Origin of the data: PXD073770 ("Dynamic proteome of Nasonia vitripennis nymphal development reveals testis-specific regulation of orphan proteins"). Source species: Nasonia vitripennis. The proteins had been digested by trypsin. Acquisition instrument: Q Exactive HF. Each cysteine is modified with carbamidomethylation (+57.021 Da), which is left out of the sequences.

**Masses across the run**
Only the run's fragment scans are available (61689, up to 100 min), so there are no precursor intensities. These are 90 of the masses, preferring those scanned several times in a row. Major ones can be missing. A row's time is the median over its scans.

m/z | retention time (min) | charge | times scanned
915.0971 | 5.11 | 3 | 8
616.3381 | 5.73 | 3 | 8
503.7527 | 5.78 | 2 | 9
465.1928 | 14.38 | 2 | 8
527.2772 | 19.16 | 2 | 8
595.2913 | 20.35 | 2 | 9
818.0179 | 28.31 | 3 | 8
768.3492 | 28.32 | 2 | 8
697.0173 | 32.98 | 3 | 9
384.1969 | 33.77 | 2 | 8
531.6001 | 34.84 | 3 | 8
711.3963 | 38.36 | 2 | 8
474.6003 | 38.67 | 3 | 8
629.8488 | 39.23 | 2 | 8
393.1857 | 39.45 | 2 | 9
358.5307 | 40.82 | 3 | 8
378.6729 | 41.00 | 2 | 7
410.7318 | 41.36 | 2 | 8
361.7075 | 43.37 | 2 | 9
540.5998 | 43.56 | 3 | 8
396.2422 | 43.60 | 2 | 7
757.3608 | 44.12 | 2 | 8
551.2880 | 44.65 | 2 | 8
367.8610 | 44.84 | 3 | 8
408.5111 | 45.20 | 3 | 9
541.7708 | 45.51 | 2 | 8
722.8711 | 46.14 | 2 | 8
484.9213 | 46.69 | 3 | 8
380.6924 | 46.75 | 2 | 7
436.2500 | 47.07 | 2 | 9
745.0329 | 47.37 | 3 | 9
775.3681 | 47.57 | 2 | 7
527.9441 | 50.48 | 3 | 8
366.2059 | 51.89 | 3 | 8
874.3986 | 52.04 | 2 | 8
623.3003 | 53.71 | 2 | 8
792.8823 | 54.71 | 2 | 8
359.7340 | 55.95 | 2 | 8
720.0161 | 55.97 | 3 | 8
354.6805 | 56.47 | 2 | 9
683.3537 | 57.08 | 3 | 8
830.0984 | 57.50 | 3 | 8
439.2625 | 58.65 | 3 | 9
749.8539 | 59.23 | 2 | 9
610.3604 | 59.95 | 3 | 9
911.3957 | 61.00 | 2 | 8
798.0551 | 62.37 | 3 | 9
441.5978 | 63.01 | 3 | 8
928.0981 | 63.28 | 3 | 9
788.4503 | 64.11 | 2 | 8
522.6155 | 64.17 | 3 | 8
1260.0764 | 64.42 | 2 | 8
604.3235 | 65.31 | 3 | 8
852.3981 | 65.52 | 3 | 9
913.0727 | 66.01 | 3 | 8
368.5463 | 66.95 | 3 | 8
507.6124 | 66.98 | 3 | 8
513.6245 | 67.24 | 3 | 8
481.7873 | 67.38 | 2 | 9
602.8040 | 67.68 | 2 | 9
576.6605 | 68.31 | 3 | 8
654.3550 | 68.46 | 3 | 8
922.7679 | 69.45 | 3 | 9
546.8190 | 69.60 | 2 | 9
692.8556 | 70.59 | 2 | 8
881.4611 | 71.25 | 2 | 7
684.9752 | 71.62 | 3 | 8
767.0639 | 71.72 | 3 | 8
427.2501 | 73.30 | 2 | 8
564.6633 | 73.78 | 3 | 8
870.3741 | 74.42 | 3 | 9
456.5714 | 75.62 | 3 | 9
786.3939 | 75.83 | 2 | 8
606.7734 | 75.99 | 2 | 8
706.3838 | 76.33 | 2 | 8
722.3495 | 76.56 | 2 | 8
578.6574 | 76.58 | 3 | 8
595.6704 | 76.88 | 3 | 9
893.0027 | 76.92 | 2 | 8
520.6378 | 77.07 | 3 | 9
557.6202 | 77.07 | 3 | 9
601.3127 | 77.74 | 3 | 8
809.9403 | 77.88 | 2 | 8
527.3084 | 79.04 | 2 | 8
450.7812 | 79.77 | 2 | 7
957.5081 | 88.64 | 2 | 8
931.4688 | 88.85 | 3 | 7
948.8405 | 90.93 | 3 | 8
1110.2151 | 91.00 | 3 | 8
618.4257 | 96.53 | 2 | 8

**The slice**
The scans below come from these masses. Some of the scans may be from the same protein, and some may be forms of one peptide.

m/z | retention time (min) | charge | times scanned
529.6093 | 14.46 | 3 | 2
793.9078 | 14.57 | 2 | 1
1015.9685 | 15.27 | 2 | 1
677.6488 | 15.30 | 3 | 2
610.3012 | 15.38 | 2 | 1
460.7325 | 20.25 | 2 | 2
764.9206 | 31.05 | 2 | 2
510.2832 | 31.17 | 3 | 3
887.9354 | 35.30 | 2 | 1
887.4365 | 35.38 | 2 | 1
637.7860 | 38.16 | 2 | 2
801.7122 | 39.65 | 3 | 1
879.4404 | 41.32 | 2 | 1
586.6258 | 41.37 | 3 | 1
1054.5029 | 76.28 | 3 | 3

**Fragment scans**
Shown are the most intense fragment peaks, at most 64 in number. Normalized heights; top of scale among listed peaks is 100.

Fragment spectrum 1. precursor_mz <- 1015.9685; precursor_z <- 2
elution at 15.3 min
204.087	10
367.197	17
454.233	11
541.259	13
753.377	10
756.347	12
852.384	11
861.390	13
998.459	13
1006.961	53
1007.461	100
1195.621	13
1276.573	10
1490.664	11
Top candidate: RPAQHYASGSGYSQSSGYK
Conf.: very likely
Other candidates: n/a
Source protein: Uncharacterized protein (A0A7M6UDT2)
Peak assignments: {"y3": 367.197, "y4": 454.233, "y5": 541.259, "y7": 756.347, "b6": 753.377, "b14": 1490.664, "b17++": 861.390, "b17-H2O++": 852.384, "precursor-H2O++": 1006.961, "precursor-NH3++": 1007.461}

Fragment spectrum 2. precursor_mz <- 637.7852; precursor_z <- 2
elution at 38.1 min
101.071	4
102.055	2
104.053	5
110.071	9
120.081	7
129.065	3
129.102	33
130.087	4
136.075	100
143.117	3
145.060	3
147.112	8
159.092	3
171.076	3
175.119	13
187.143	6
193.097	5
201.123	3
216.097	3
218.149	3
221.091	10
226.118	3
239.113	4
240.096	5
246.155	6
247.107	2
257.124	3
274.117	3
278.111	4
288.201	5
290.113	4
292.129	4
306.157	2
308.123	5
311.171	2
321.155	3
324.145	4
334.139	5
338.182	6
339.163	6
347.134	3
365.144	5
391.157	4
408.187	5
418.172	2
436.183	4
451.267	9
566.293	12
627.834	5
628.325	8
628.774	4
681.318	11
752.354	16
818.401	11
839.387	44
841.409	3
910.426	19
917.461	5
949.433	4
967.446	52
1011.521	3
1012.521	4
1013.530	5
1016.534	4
Top candidate: SGYGASADDIYR
Conf.: near certain
Other candidates: n/a
Source protein: Uncharacterized protein (A0A7M6UDT2)
Peak assignments: {"y1": 175.119, "y2": 338.182, "y3": 451.267, "y4": 566.293, "y5": 681.318, "y6": 752.354, "y7": 839.387, "y8": 910.426, "y9": 967.446, "b2": 145.060, "b3": 308.123, "b4": 365.144, "b5": 436.183, "y2-NH3": 321.155, "y9-H2O": 949.433, "b3-H2O": 290.113, "b4-H2O": 347.134, "b5-H2O": 418.172, "a5": 408.187, "precursor-H2O++": 628.774, "GA-CO internal": 101.071, "GA internal": 129.065, "GY-CO internal": 193.097, "GAS internal": 216.097, "GY internal": 221.091, "GYG internal": 278.111, "YGA internal": 292.129, "imm(Y)": 136.075}

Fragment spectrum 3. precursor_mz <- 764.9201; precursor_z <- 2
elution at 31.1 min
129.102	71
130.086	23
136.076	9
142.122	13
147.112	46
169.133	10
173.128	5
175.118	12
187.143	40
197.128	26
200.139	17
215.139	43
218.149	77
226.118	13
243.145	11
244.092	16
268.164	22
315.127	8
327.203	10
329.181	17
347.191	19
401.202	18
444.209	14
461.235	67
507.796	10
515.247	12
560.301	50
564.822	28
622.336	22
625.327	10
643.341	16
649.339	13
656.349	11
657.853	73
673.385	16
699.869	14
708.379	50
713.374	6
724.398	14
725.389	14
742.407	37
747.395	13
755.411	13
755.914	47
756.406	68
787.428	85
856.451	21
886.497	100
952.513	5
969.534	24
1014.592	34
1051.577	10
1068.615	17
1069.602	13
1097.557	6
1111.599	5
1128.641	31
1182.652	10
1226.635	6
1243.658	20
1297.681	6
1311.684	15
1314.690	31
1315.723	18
Top candidate: LTADNKVNIVNEAK
Conf.: near certain
Other candidates: n/a
Source protein: Uncharacterized protein (A0A7M6UDT2)
Peak assignments: {"y1": 147.112, "y2": 218.149, "y3": 347.191, "y4": 461.235, "y5": 560.301, "y6": 673.385, "y7": 787.428, "y8": 886.497, "y9": 1014.592, "y9++": 507.796, "y10": 1128.641, "y10++": 564.822, "y11": 1243.658, "y11++": 622.336, "y12": 1314.690, "y12++": 657.853, "y13++": 708.379, "b2": 215.139, "b4": 401.202, "b5": 515.247, "b6": 643.341, "b7": 742.407, "b8": 856.451, "b9": 969.534, "b10": 1068.615, "b11": 1182.652, "b12": 1311.684, "b12++": 656.349, "y1-H2O": 129.102, "y1-NH3": 130.086, "y2-H2O": 200.139, "y3-H2O": 329.181, "y4-NH3": 444.209, "y10-NH3": 1111.599, "y11-NH3": 1226.635, "y12-NH3": 1297.681, "y12-NH3++": 649.339, "y13-NH3++": 699.869, "b2-H2O": 197.128, "b3-H2O": 268.164, "b6-H2O": 625.327, "b7-H2O": 724.398, "b7-NH3": 725.389, "b9-NH3": 952.513, "b10-NH3": 1051.577, "a2": 187.143, "precursor-H2O++": 755.914, "precursor-NH3++": 756.406, "NK internal": 243.145, "NE internal": 244.092, "NEA internal": 315.127, "VNI internal": 327.203}

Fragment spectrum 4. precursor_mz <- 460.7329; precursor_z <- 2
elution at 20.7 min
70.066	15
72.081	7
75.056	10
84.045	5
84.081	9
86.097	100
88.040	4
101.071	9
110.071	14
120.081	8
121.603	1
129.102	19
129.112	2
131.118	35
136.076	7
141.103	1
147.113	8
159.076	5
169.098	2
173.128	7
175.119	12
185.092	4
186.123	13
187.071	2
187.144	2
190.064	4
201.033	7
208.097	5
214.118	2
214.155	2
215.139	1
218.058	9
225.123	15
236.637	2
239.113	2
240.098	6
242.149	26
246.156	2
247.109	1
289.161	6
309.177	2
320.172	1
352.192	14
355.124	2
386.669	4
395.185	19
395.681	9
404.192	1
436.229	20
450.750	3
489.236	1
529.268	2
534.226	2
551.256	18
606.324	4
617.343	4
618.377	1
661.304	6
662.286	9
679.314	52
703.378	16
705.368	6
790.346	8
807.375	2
Top candidate: LQQDFNR
Conf.: near certain
Other candidates: n/a
Source protein: Uncharacterized protein (A0A7M6UDT2)
Peak assignments: {"y1": 175.119, "y2": 289.161, "y3": 436.229, "y4": 551.256, "y5": 679.314, "y6": 807.375, "y6++": 404.192, "b2": 242.149, "y4-NH3": 534.226, "y5-H2O": 661.304, "y5-NH3": 662.286, "y6-NH3": 790.346, "y6-H2O++": 395.185, "b2-NH3": 225.123, "a2": 214.155, "imm(Q-NH3)": 84.045, "imm(L/I)": 86.097, "imm(D)": 88.040, "imm(Q)": 101.071, "imm(F)": 120.081, "imm(R)": 129.112}

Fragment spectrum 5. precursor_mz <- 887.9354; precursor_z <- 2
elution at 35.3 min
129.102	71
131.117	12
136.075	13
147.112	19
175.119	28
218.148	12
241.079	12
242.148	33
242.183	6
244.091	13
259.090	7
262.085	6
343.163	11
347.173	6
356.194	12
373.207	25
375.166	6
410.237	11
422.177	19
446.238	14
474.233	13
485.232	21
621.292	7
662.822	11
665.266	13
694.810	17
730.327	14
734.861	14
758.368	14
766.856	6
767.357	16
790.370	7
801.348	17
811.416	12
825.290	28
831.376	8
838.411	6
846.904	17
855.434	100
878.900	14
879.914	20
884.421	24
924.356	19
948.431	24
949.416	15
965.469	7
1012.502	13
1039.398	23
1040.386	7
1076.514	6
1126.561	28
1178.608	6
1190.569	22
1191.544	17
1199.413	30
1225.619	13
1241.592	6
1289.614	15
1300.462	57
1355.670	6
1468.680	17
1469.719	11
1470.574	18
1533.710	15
Top candidate: IQNEVNKFNTYTM[Oxidation]R via the M+1 peak
Conf.: very likely
Other candidates: n/a
Source protein: Uncharacterized protein (A0A7M6UDT2)
Peak assignments: {"y1": 175.119, "y6": 801.348, "y7": 948.431, "y8": 1076.514, "y9": 1190.569, "y10": 1289.614, "y12++": 766.856, "b2": 242.148, "b3": 356.194, "b4": 485.232, "y7-CH4SO": 884.421, "y9-CH4SO": 1126.561, "y10-CH4SO": 1225.619, "y12-CH4SO++": 734.861, "precursor-CH4SO++": 855.434, "precursor-NH3++": 878.900, "imm(Y)": 136.075, "y12++ isotope": 767.357}

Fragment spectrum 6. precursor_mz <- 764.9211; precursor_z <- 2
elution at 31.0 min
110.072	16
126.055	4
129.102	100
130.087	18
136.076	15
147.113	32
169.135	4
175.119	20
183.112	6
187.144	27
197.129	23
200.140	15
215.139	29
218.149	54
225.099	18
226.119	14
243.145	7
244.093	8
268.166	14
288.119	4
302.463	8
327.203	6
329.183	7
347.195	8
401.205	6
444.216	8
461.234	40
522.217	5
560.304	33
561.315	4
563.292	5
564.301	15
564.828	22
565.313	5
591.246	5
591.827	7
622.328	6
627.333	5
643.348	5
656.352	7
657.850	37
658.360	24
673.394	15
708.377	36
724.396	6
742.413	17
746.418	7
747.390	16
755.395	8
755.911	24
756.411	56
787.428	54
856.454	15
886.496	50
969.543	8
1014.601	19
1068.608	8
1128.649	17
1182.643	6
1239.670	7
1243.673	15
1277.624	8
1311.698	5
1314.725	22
The same precursor as scan 3 and at about the same time. The peaks in common include that scan's y8, y9, y10, y10++, y11, y11++, y12++ and y13++.
Top candidate: LTADNKVNIVNEAK
Conf.: near certain
Other candidates: n/a
Source protein: Uncharacterized protein (A0A7M6UDT2)
Peak assignments: {"y1": 147.113, "y2": 218.149, "y3": 347.195, "y4": 461.234, "y5": 560.304, "y6": 673.394, "y7": 787.428, "y8": 886.496, "y9": 1014.601, "y10": 1128.649, "y10++": 564.828, "y11": 1243.673, "y11++": 622.328, "y12": 1314.725, "y12++": 657.850, "y13++": 708.377, "b2": 215.139, "b4": 401.205, "b6": 643.348, "b7": 742.413, "b8": 856.454, "b9": 969.543, "b10": 1068.608, "b11": 1182.643, "b11++": 591.827, "b12": 1311.698, "b12++": 656.352, "y1-H2O": 129.102, "y1-NH3": 130.087, "y2-H2O": 200.140, "y3-H2O": 329.183, "y4-NH3": 444.216, "b2-H2O": 197.129, "b3-H2O": 268.166, "b7-H2O": 724.396, "a2": 187.144, "precursor-H2O++": 755.911, "precursor-NH3++": 756.411, "NK internal": 243.145, "NE internal": 244.093, "TAD internal": 288.119, "VNI internal": 327.203}

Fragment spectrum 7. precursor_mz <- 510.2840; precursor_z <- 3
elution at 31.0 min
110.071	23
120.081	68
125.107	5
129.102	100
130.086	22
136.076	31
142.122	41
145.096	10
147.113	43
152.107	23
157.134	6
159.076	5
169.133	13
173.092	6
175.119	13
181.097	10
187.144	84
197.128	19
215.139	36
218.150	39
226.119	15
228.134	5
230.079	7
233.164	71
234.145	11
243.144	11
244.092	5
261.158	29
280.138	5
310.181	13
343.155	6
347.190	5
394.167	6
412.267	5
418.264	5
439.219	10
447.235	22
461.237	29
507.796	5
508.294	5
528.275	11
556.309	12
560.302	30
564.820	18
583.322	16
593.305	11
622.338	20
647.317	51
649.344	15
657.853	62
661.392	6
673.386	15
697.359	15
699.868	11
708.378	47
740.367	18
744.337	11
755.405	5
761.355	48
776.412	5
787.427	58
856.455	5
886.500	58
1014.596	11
The same neutral mass as scan 6, at another charge and at about the same time. The peaks in common include scan 6's y6, y7, y8, y9, y10++, y11++, y12++ and y13++.
Top candidate: LTADNKVNIVNEAK
Conf.: near certain
Other candidates: n/a
Source protein: Uncharacterized protein (A0A7M6UDT2)
Peak assignments: {"y1": 147.113, "y2": 218.150, "y3": 347.190, "y4": 461.237, "y5": 560.302, "y6": 673.386, "y7": 787.427, "y8": 886.500, "y9": 1014.596, "y9++": 507.796, "y10++": 564.820, "y11++": 622.338, "y12++": 657.853, "y13++": 708.378, "b2": 215.139, "b8": 856.455, "y1-H2O": 129.102, "y1-NH3": 130.086, "y10-NH3++": 556.309, "y12-NH3++": 649.344, "y13-NH3++": 699.868, "b2-H2O": 197.128, "b11-NH3++": 583.322, "a2": 187.144, "TA-CO internal": 145.096, "TA internal": 173.092, "NI internal": 228.134, "DN internal": 230.079, "NK internal": 243.144, "NE internal": 244.092, "y9++ isotope": 508.294}

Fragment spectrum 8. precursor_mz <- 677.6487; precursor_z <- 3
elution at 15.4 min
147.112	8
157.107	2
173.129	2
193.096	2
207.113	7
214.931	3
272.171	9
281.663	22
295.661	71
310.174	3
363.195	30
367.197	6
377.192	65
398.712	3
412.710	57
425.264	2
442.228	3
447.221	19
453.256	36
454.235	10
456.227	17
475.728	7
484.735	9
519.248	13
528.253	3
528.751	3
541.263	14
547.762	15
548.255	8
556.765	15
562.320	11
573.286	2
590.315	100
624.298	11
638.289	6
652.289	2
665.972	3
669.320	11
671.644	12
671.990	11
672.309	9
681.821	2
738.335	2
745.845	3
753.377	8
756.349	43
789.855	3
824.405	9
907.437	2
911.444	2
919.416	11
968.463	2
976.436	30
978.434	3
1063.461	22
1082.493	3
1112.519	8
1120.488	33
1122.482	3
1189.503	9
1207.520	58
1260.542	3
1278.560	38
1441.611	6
The same neutral mass as scan 1, at another charge and at about the same time. Shared peaks include scan 1's b6, y3, y4, y5 and y7.
Top candidate: RPAQHYASGSGYSQSSGYK
Conf.: near certain
Other candidates: n/a
Source protein: Uncharacterized protein (A0A7M6UDT2)
Peak assignments: {"y1": 147.112, "y2": 310.174, "y3": 367.197, "y4": 454.235, "y5": 541.263, "y6": 669.320, "y7": 756.349, "y8": 919.416, "y9": 976.436, "y10": 1063.461, "y11": 1120.488, "y12": 1207.520, "y13": 1278.560, "y14": 1441.611, "y15++": 789.855, "b4": 453.256, "b5": 590.315, "b5++": 295.661, "b6": 753.377, "b6++": 377.192, "b7": 824.405, "b7++": 412.710, "b8": 911.444, "b8++": 456.227, "b9": 968.463, "b9++": 484.735, "b10++": 528.253, "b11": 1112.519, "b11++": 556.765, "b12++": 638.289, "b13++": 681.821, "b14++": 745.845, "y6-NH3": 652.289, "y7-H2O": 738.335, "y12-H2O": 1189.503, "y13-H2O": 1260.542, "b5-NH3": 573.286, "b8-H2O++": 447.221, "b9-H2O++": 475.728, "b10-H2O++": 519.248, "b11-H2O++": 547.762, "b11-NH3++": 548.255, "a4": 425.264, "a5": 562.320, "precursor-H2O+++": 671.644, "b10++ isotope": 528.751}

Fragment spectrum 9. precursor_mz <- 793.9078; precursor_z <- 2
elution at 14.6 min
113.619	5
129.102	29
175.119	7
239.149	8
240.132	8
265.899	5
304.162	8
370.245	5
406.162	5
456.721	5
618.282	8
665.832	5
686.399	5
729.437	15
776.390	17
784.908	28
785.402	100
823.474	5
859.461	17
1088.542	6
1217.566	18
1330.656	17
Top candidate: QKIENDKINAEER
Conf.: near certain
Other candidates: n/a
Source protein: Uncharacterized protein (A0A7M6UDT2)
Peak assignments: {"y1": 175.119, "y2": 304.162, "y5": 618.282, "y7": 859.461, "y9": 1088.542, "y10": 1217.566, "y11": 1330.656, "y11++": 665.832, "b3": 370.245, "b2-H2O": 239.149, "b2-NH3": 240.132, "precursor-H2O++": 784.908, "precursor-NH3++": 785.402}

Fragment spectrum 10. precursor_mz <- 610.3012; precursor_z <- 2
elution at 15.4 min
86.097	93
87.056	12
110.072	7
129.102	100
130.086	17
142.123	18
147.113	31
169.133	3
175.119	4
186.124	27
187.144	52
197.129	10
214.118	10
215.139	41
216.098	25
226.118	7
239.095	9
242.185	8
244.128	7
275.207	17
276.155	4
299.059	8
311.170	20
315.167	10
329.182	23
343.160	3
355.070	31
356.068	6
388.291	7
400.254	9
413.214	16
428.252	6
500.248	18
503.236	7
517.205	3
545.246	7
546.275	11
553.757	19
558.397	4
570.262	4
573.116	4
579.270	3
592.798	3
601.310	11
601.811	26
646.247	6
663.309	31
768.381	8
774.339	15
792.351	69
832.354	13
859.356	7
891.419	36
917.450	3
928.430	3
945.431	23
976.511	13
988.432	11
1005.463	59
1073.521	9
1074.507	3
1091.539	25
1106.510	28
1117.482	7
Top candidate: ITNVEYSHEK
Conf.: near certain
Other candidates: n/a
Source protein: Uncharacterized protein (A0A7M6UDT2)
Peak assignments: {"y1": 147.113, "y2": 276.155, "y3": 413.214, "y4": 500.248, "y5": 663.309, "y6": 792.351, "y7": 891.419, "y8": 1005.463, "y8++": 503.236, "y9": 1106.510, "y9++": 553.757, "b2": 215.139, "b3": 329.182, "b4": 428.252, "y1-H2O": 129.102, "y1-NH3": 130.086, "y6-H2O": 774.339, "y8-NH3": 988.432, "y9-NH3++": 545.246, "b2-H2O": 197.129, "b3-H2O": 311.170, "a2": 187.144, "a4": 400.254, "NV-CO internal": 186.124, "NV internal": 214.118, "TN internal": 216.098, "TNV internal": 315.167, "NVE internal": 343.160, "EYSH internal": 517.205, "imm(L/I)": 86.097, "imm(N)": 87.056, "imm(H)": 110.072}
Another precursor seems to contribute: KDECEGLLKK (2+, m/z 610.32): b2 244.128, y2 275.207, y3 388.291, y5 558.397, b7 832.354, b8 945.431, y8 976.511, b9 1073.521, y9 1091.539

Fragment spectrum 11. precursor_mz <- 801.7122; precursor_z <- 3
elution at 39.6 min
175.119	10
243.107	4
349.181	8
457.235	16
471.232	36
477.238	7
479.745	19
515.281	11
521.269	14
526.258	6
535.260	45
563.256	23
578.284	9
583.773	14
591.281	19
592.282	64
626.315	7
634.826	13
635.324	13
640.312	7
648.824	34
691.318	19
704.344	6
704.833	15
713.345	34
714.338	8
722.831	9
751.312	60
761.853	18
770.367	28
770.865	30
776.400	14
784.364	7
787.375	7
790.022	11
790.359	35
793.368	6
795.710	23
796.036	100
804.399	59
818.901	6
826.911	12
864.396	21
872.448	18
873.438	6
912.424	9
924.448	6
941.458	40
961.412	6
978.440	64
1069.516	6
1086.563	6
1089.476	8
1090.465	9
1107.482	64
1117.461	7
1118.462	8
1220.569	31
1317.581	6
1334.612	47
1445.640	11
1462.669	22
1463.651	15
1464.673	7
Top candidate: QRYDQLHQNLENICNQSSR
Conf.: near certain
Other candidates: n/a
Source protein: Uncharacterized protein (A0A7M6UDT2)
Peak assignments: {"y1": 175.119, "y3": 349.181, "y4": 477.238, "y5": 591.281, "y6": 751.312, "y7": 864.396, "y8": 978.440, "y9": 1107.482, "y10": 1220.569, "y11": 1334.612, "y12": 1462.669, "b4": 563.256, "b5": 691.318, "b6": 804.399, "b7": 941.458, "b7++": 471.232, "b8": 1069.516, "b8++": 535.260, "b9++": 592.282, "b10++": 648.824, "b11++": 713.345, "b12++": 770.367, "b13++": 826.911, "y8-NH3": 961.412, "y9-H2O": 1089.476, "y9-NH3": 1090.465, "y11-NH3": 1317.581, "y12-NH3": 1445.640, "y12-H2O++": 722.831, "y15-NH3++": 912.424, "b6-NH3": 787.375, "b8-H2O++": 526.258, "b9-NH3++": 583.773, "b10-NH3++": 640.312, "b11-H2O++": 704.344, "b11-NH3++": 704.833, "b12-NH3++": 761.853, "a6": 776.400, "precursor-H2O+++": 795.710, "precursor-NH3+++": 796.036, "QN internal": 243.107, "b12++ isotope": 770.865}

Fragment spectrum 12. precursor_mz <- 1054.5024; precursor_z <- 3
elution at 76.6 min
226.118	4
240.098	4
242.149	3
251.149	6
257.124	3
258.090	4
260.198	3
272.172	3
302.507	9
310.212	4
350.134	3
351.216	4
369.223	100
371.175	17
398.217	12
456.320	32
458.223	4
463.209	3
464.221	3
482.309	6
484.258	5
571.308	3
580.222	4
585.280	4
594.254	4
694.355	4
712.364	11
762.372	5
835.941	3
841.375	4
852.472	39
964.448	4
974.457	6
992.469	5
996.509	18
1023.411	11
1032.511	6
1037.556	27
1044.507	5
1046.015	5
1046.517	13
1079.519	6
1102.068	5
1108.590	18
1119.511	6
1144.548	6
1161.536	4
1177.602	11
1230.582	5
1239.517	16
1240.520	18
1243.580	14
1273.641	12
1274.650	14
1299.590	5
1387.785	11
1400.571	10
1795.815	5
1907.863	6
Top candidate: TGAIDLGGSGYSGGVDCVEQQAGQPCIIPPR via the M+2 peak
Conf.: very likely
Other candidates: n/a
Source protein: Uncharacterized protein (A0A7M6UDT2)
Peak assignments: {"y2": 272.172, "y3": 369.223, "y4": 482.309, "y7": 852.472, "y9": 1037.556, "y10": 1108.590, "b5": 458.223, "b6": 571.308, "b11": 992.469, "y3-H2O": 351.216, "b11-H2O": 974.457, "GAI internal": 242.149, "QAG internal": 257.124, "PCI internal": 371.175, "PCII internal": 484.258}

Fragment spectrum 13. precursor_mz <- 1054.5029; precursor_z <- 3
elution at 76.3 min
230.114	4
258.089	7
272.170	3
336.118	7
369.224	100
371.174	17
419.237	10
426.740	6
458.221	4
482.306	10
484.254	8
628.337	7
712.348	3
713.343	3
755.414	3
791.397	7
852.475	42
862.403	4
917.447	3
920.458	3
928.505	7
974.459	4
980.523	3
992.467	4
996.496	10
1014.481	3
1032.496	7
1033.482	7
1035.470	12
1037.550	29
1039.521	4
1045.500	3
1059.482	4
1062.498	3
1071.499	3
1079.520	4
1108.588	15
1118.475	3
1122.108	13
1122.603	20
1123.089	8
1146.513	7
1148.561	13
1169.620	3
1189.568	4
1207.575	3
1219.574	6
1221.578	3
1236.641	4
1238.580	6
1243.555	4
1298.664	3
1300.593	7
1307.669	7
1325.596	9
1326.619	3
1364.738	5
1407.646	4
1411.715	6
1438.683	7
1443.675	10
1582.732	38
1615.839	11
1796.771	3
Top candidate: TGAIDLGGSGYSGGVDCVEQQAGQPCIIPPR via the M+2 peak
Conf.: near certain
Other candidates: n/a
Source protein: Uncharacterized protein (A0A7M6UDT2)
Peak assignments: {"y2": 272.170, "y3": 369.224, "y4": 482.306, "y6": 755.414, "y7": 852.475, "y7++": 426.740, "y8": 980.523, "y9": 1037.550, "y10": 1108.588, "y11": 1236.641, "b3": 230.114, "b5": 458.221, "b7": 628.337, "b11": 992.467, "b12": 1079.520, "b16": 1407.646, "y19-NH3++": 1032.496, "b11-H2O": 974.459, "PC internal": 258.089, "PCI internal": 371.174, "PCII internal": 484.254}

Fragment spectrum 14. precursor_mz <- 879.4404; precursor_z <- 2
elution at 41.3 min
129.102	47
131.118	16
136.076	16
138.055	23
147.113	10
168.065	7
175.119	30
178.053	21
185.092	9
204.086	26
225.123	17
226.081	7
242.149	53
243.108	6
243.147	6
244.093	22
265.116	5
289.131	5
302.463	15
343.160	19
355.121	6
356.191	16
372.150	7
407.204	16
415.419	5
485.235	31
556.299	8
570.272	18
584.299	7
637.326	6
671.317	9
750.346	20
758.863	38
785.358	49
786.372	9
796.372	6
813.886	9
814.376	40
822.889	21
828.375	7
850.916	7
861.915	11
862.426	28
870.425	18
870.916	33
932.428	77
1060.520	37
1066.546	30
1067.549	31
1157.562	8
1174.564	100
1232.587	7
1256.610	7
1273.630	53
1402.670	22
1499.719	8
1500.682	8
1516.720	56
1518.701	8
Top candidate: IQNEVNKFNTYTMR
Conf.: very likely
Other candidates: n/a
Source protein: Uncharacterized protein (A0A7M6UDT2)
Peak assignments: {"y1": 175.119, "y3": 407.204, "y4": 570.272, "y5": 671.317, "y6": 785.358, "y7": 932.428, "y8": 1060.520, "y9": 1174.564, "y10": 1273.630, "y10++": 637.326, "y11": 1402.670, "y12": 1516.720, "y12++": 758.863, "y13++": 822.889, "b2": 242.149, "b3": 356.191, "b4": 485.235, "b5": 584.299, "y2-NH3": 289.131, "y10-NH3": 1256.610, "y12-NH3++": 750.346, "y13-H2O++": 813.886, "y13-NH3++": 814.376, "b2-NH3": 225.123, "precursor-H2O++": 870.425, "precursor-NH3++": 870.916, "NE-H2O internal": 226.081, "QN internal": 243.108, "NK internal": 243.147, "NE internal": 244.093, "TY internal": 265.116, "NEV internal": 343.160, "QNE internal": 372.150, "imm(Y)": 136.076}

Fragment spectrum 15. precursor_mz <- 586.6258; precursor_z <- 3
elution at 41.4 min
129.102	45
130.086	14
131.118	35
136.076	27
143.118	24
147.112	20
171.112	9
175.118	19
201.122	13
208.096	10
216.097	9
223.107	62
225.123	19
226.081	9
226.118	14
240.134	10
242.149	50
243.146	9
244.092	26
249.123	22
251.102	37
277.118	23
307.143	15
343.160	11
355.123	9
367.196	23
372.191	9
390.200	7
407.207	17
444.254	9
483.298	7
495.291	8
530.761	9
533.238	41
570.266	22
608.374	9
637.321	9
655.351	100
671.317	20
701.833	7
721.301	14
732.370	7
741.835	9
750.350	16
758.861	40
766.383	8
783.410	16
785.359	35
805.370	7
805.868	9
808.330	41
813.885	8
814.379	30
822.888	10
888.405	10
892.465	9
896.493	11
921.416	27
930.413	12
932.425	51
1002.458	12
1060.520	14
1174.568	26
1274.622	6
Same neutral mass as scan 14, in a different charge state and at about the same time. Shared peaks include that scan's y5, y6, y7, y8, y9, y10++, y12++ and y13++.
Top candidate: IQNEVNKFNTYTMR
Conf.: near certain
Other candidates: n/a
Source protein: Uncharacterized protein (A0A7M6UDT2)
Peak assignments: {"y1": 175.118, "y3": 407.207, "y4": 570.266, "y5": 671.317, "y6": 785.359, "y7": 932.425, "y8": 1060.520, "y8++": 530.761, "y9": 1174.568, "y10++": 637.321, "y11++": 701.833, "y12++": 758.861, "y13++": 822.888, "b2": 242.149, "y12-NH3++": 750.350, "y13-H2O++": 813.885, "y13-NH3++": 814.379, "b2-NH3": 225.123, "NEV internal": 343.160, "imm(Y)": 136.076}

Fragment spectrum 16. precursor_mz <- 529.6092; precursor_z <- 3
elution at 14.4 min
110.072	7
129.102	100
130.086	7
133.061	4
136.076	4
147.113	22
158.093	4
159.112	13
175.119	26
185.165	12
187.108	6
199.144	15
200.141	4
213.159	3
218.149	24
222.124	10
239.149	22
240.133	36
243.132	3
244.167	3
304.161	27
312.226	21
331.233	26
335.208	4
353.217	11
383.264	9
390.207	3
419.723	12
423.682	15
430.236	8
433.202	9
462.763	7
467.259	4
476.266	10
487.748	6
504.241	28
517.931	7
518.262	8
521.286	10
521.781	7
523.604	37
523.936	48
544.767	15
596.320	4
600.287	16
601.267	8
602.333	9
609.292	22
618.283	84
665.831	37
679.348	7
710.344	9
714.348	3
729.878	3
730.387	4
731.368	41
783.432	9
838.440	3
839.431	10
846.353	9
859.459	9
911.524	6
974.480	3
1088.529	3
The same neutral mass as scan 9, at another charge and at about the same time. Shared peaks include that scan's y1, y2, y5, y7, y9 and y11++.
Top candidate: QKIENDKINAEER
Conf.: near certain
Other candidates: n/a
Source protein: Uncharacterized protein (A0A7M6UDT2)
Peak assignments: {"y1": 175.119, "y2": 304.161, "y3": 433.202, "y4": 504.241, "y5": 618.283, "y6": 731.368, "y7": 859.459, "y7++": 430.236, "y8": 974.480, "y8++": 487.748, "y9": 1088.529, "y9++": 544.767, "y10++": 609.292, "y11++": 665.831, "y12++": 729.878, "y1-NH3": 158.093, "y6-NH3": 714.348, "y10-H2O++": 600.287, "b2-H2O": 239.149, "b2-NH3": 240.133, "b3-NH3": 353.217, "b6-H2O": 710.344, "b7-H2O": 838.440, "b7-NH3": 839.431, "b7-H2O++": 419.723, "b8-H2O++": 476.266, "precursor-H2O+++": 523.604, "precursor-NH3+++": 523.936, "IE internal": 243.132}

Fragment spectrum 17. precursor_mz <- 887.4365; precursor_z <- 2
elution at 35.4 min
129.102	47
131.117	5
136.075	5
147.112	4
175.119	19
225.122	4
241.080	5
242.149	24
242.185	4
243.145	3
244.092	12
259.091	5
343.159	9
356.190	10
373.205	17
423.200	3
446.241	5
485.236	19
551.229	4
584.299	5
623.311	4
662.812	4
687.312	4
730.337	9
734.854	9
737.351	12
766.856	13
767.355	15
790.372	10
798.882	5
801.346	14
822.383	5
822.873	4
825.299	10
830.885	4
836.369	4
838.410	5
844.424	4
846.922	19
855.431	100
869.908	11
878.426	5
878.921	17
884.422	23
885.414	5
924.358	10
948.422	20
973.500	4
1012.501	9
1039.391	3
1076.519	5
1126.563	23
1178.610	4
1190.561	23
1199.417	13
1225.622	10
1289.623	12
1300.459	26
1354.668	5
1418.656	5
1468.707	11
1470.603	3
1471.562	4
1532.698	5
Compared with scan 14, this peptide measures about 15.99 Da heavier. Shared peaks include that scan's b2, b3, b4, b5 and y1. Moved by the same mass: scan 14's y3 to 423.200, y5 to 687.312, y6 to 801.346, y7 to 948.422, y8 to 1076.519.
Top candidate: IQNEVNKFNTYTM[Oxidation]R
Conf.: near certain
Other candidates: n/a
Source protein: Uncharacterized protein (A0A7M6UDT2)
Peak assignments: {"y1": 175.119, "y3": 423.200, "y5": 687.312, "y6": 801.346, "y7": 948.422, "y8": 1076.519, "y9": 1190.561, "y10": 1289.623, "y11": 1418.656, "y12": 1532.698, "y12++": 766.856, "y13++": 830.885, "b2": 242.149, "b3": 356.190, "b4": 485.236, "b5": 584.299, "b8": 973.500, "y5-CH4SO": 623.311, "y6-CH4SO": 737.351, "y7-CH4SO": 884.422, "y9-CH4SO": 1126.563, "y10-CH4SO": 1225.622, "y11-CH4SO": 1354.668, "y12-CH4SO": 1468.707, "y12-CH4SO++": 734.854, "y13-CH4SO++": 798.882, "y13-NH3++": 822.383, "b2-NH3": 225.122, "precursor-CH4SO++": 855.431, "precursor-H2O++": 878.426, "precursor-NH3++": 878.921, "NEV internal": 343.159, "imm(Y)": 136.075, "y12++ isotope": 767.355}

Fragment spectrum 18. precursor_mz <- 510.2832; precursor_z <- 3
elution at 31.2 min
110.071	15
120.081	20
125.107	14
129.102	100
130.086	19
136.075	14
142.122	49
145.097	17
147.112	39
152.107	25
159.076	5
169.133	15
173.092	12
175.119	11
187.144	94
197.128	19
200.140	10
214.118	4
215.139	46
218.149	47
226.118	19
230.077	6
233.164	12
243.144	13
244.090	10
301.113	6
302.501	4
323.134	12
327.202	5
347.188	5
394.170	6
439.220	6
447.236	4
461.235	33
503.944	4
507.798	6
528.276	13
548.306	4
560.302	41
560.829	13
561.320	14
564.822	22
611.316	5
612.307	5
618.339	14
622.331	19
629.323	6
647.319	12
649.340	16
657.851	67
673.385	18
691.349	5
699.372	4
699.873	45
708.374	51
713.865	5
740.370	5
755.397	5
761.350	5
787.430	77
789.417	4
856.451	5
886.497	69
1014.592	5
The same neutral mass as scan 6, in a different charge state and at about the same time. Shared peaks include that scan's y6, y7, y8, y9, y10++, y11++, y12++ and y13++.
Top candidate: LTADNKVNIVNEAK
Conf.: near certain
Other candidates: n/a
Source protein: Uncharacterized protein (A0A7M6UDT2)
Peak assignments: {"y1": 147.112, "y2": 218.149, "y3": 347.188, "y4": 461.235, "y5": 560.302, "y6": 673.385, "y7": 787.430, "y8": 886.497, "y9": 1014.592, "y9++": 507.798, "y10++": 564.822, "y11++": 622.331, "y12++": 657.851, "y13++": 708.374, "b2": 215.139, "b8": 856.451, "y1-H2O": 129.102, "y1-NH3": 130.086, "y2-H2O": 200.140, "y12-NH3++": 649.340, "y13-H2O++": 699.372, "b2-H2O": 197.128, "a2": 187.144, "TA-CO internal": 145.097, "TA internal": 173.092, "VN internal": 214.118, "DN internal": 230.077, "NK internal": 243.144, "NE internal": 244.090, "ADN internal": 301.113, "VNI internal": 327.202}

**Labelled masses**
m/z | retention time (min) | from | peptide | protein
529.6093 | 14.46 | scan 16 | QKIENDKINAEER | Uncharacterized protein (A0A7M6UDT2)
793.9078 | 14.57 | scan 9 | QKIENDKINAEER | Uncharacterized protein (A0A7M6UDT2)
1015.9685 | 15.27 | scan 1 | RPAQHYASGSGYSQSSGYK | Uncharacterized protein (A0A7M6UDT2)
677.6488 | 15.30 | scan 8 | RPAQHYASGSGYSQSSGYK | Uncharacterized protein (A0A7M6UDT2)
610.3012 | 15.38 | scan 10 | ITNVEYSHEK | Uncharacterized protein (A0A7M6UDT2)
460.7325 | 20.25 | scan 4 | LQQDFNR | Uncharacterized protein (A0A7M6UDT2)
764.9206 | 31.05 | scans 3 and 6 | LTADNKVNIVNEAK | Uncharacterized protein (A0A7M6UDT2)
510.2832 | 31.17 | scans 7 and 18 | LTADNKVNIVNEAK | Uncharacterized protein (A0A7M6UDT2)
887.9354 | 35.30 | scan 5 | IQNEVNKFNTYTM[Oxidation]R via the M+1 peak | Uncharacterized protein (A0A7M6UDT2)
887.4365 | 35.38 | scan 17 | IQNEVNKFNTYTM[Oxidation]R | Uncharacterized protein (A0A7M6UDT2)
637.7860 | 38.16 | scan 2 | SGYGASADDIYR | Uncharacterized protein (A0A7M6UDT2)
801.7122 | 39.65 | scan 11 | QRYDQLHQNLENICNQSSR | Uncharacterized protein (A0A7M6UDT2)
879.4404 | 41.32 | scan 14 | IQNEVNKFNTYTMR | Uncharacterized protein (A0A7M6UDT2)
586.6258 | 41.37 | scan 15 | IQNEVNKFNTYTMR | Uncharacterized protein (A0A7M6UDT2)
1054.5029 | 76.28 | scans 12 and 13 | TGAIDLGGSGYSGGVDCVEQQAGQPCIIPPR via the M+2 peak | Uncharacterized protein (A0A7M6UDT2)

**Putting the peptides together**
- Scans 1, 2, 3, 4, 5, 6, 7, 8, 9, 10, 11, 12, 13, 14, 15, 16, 17 and 18: 9 peptides of Uncharacterized protein (A0A7M6UDT2). These scans cover residues 435-447, 563-616, 680-689 and 700-761 of its 770 residues.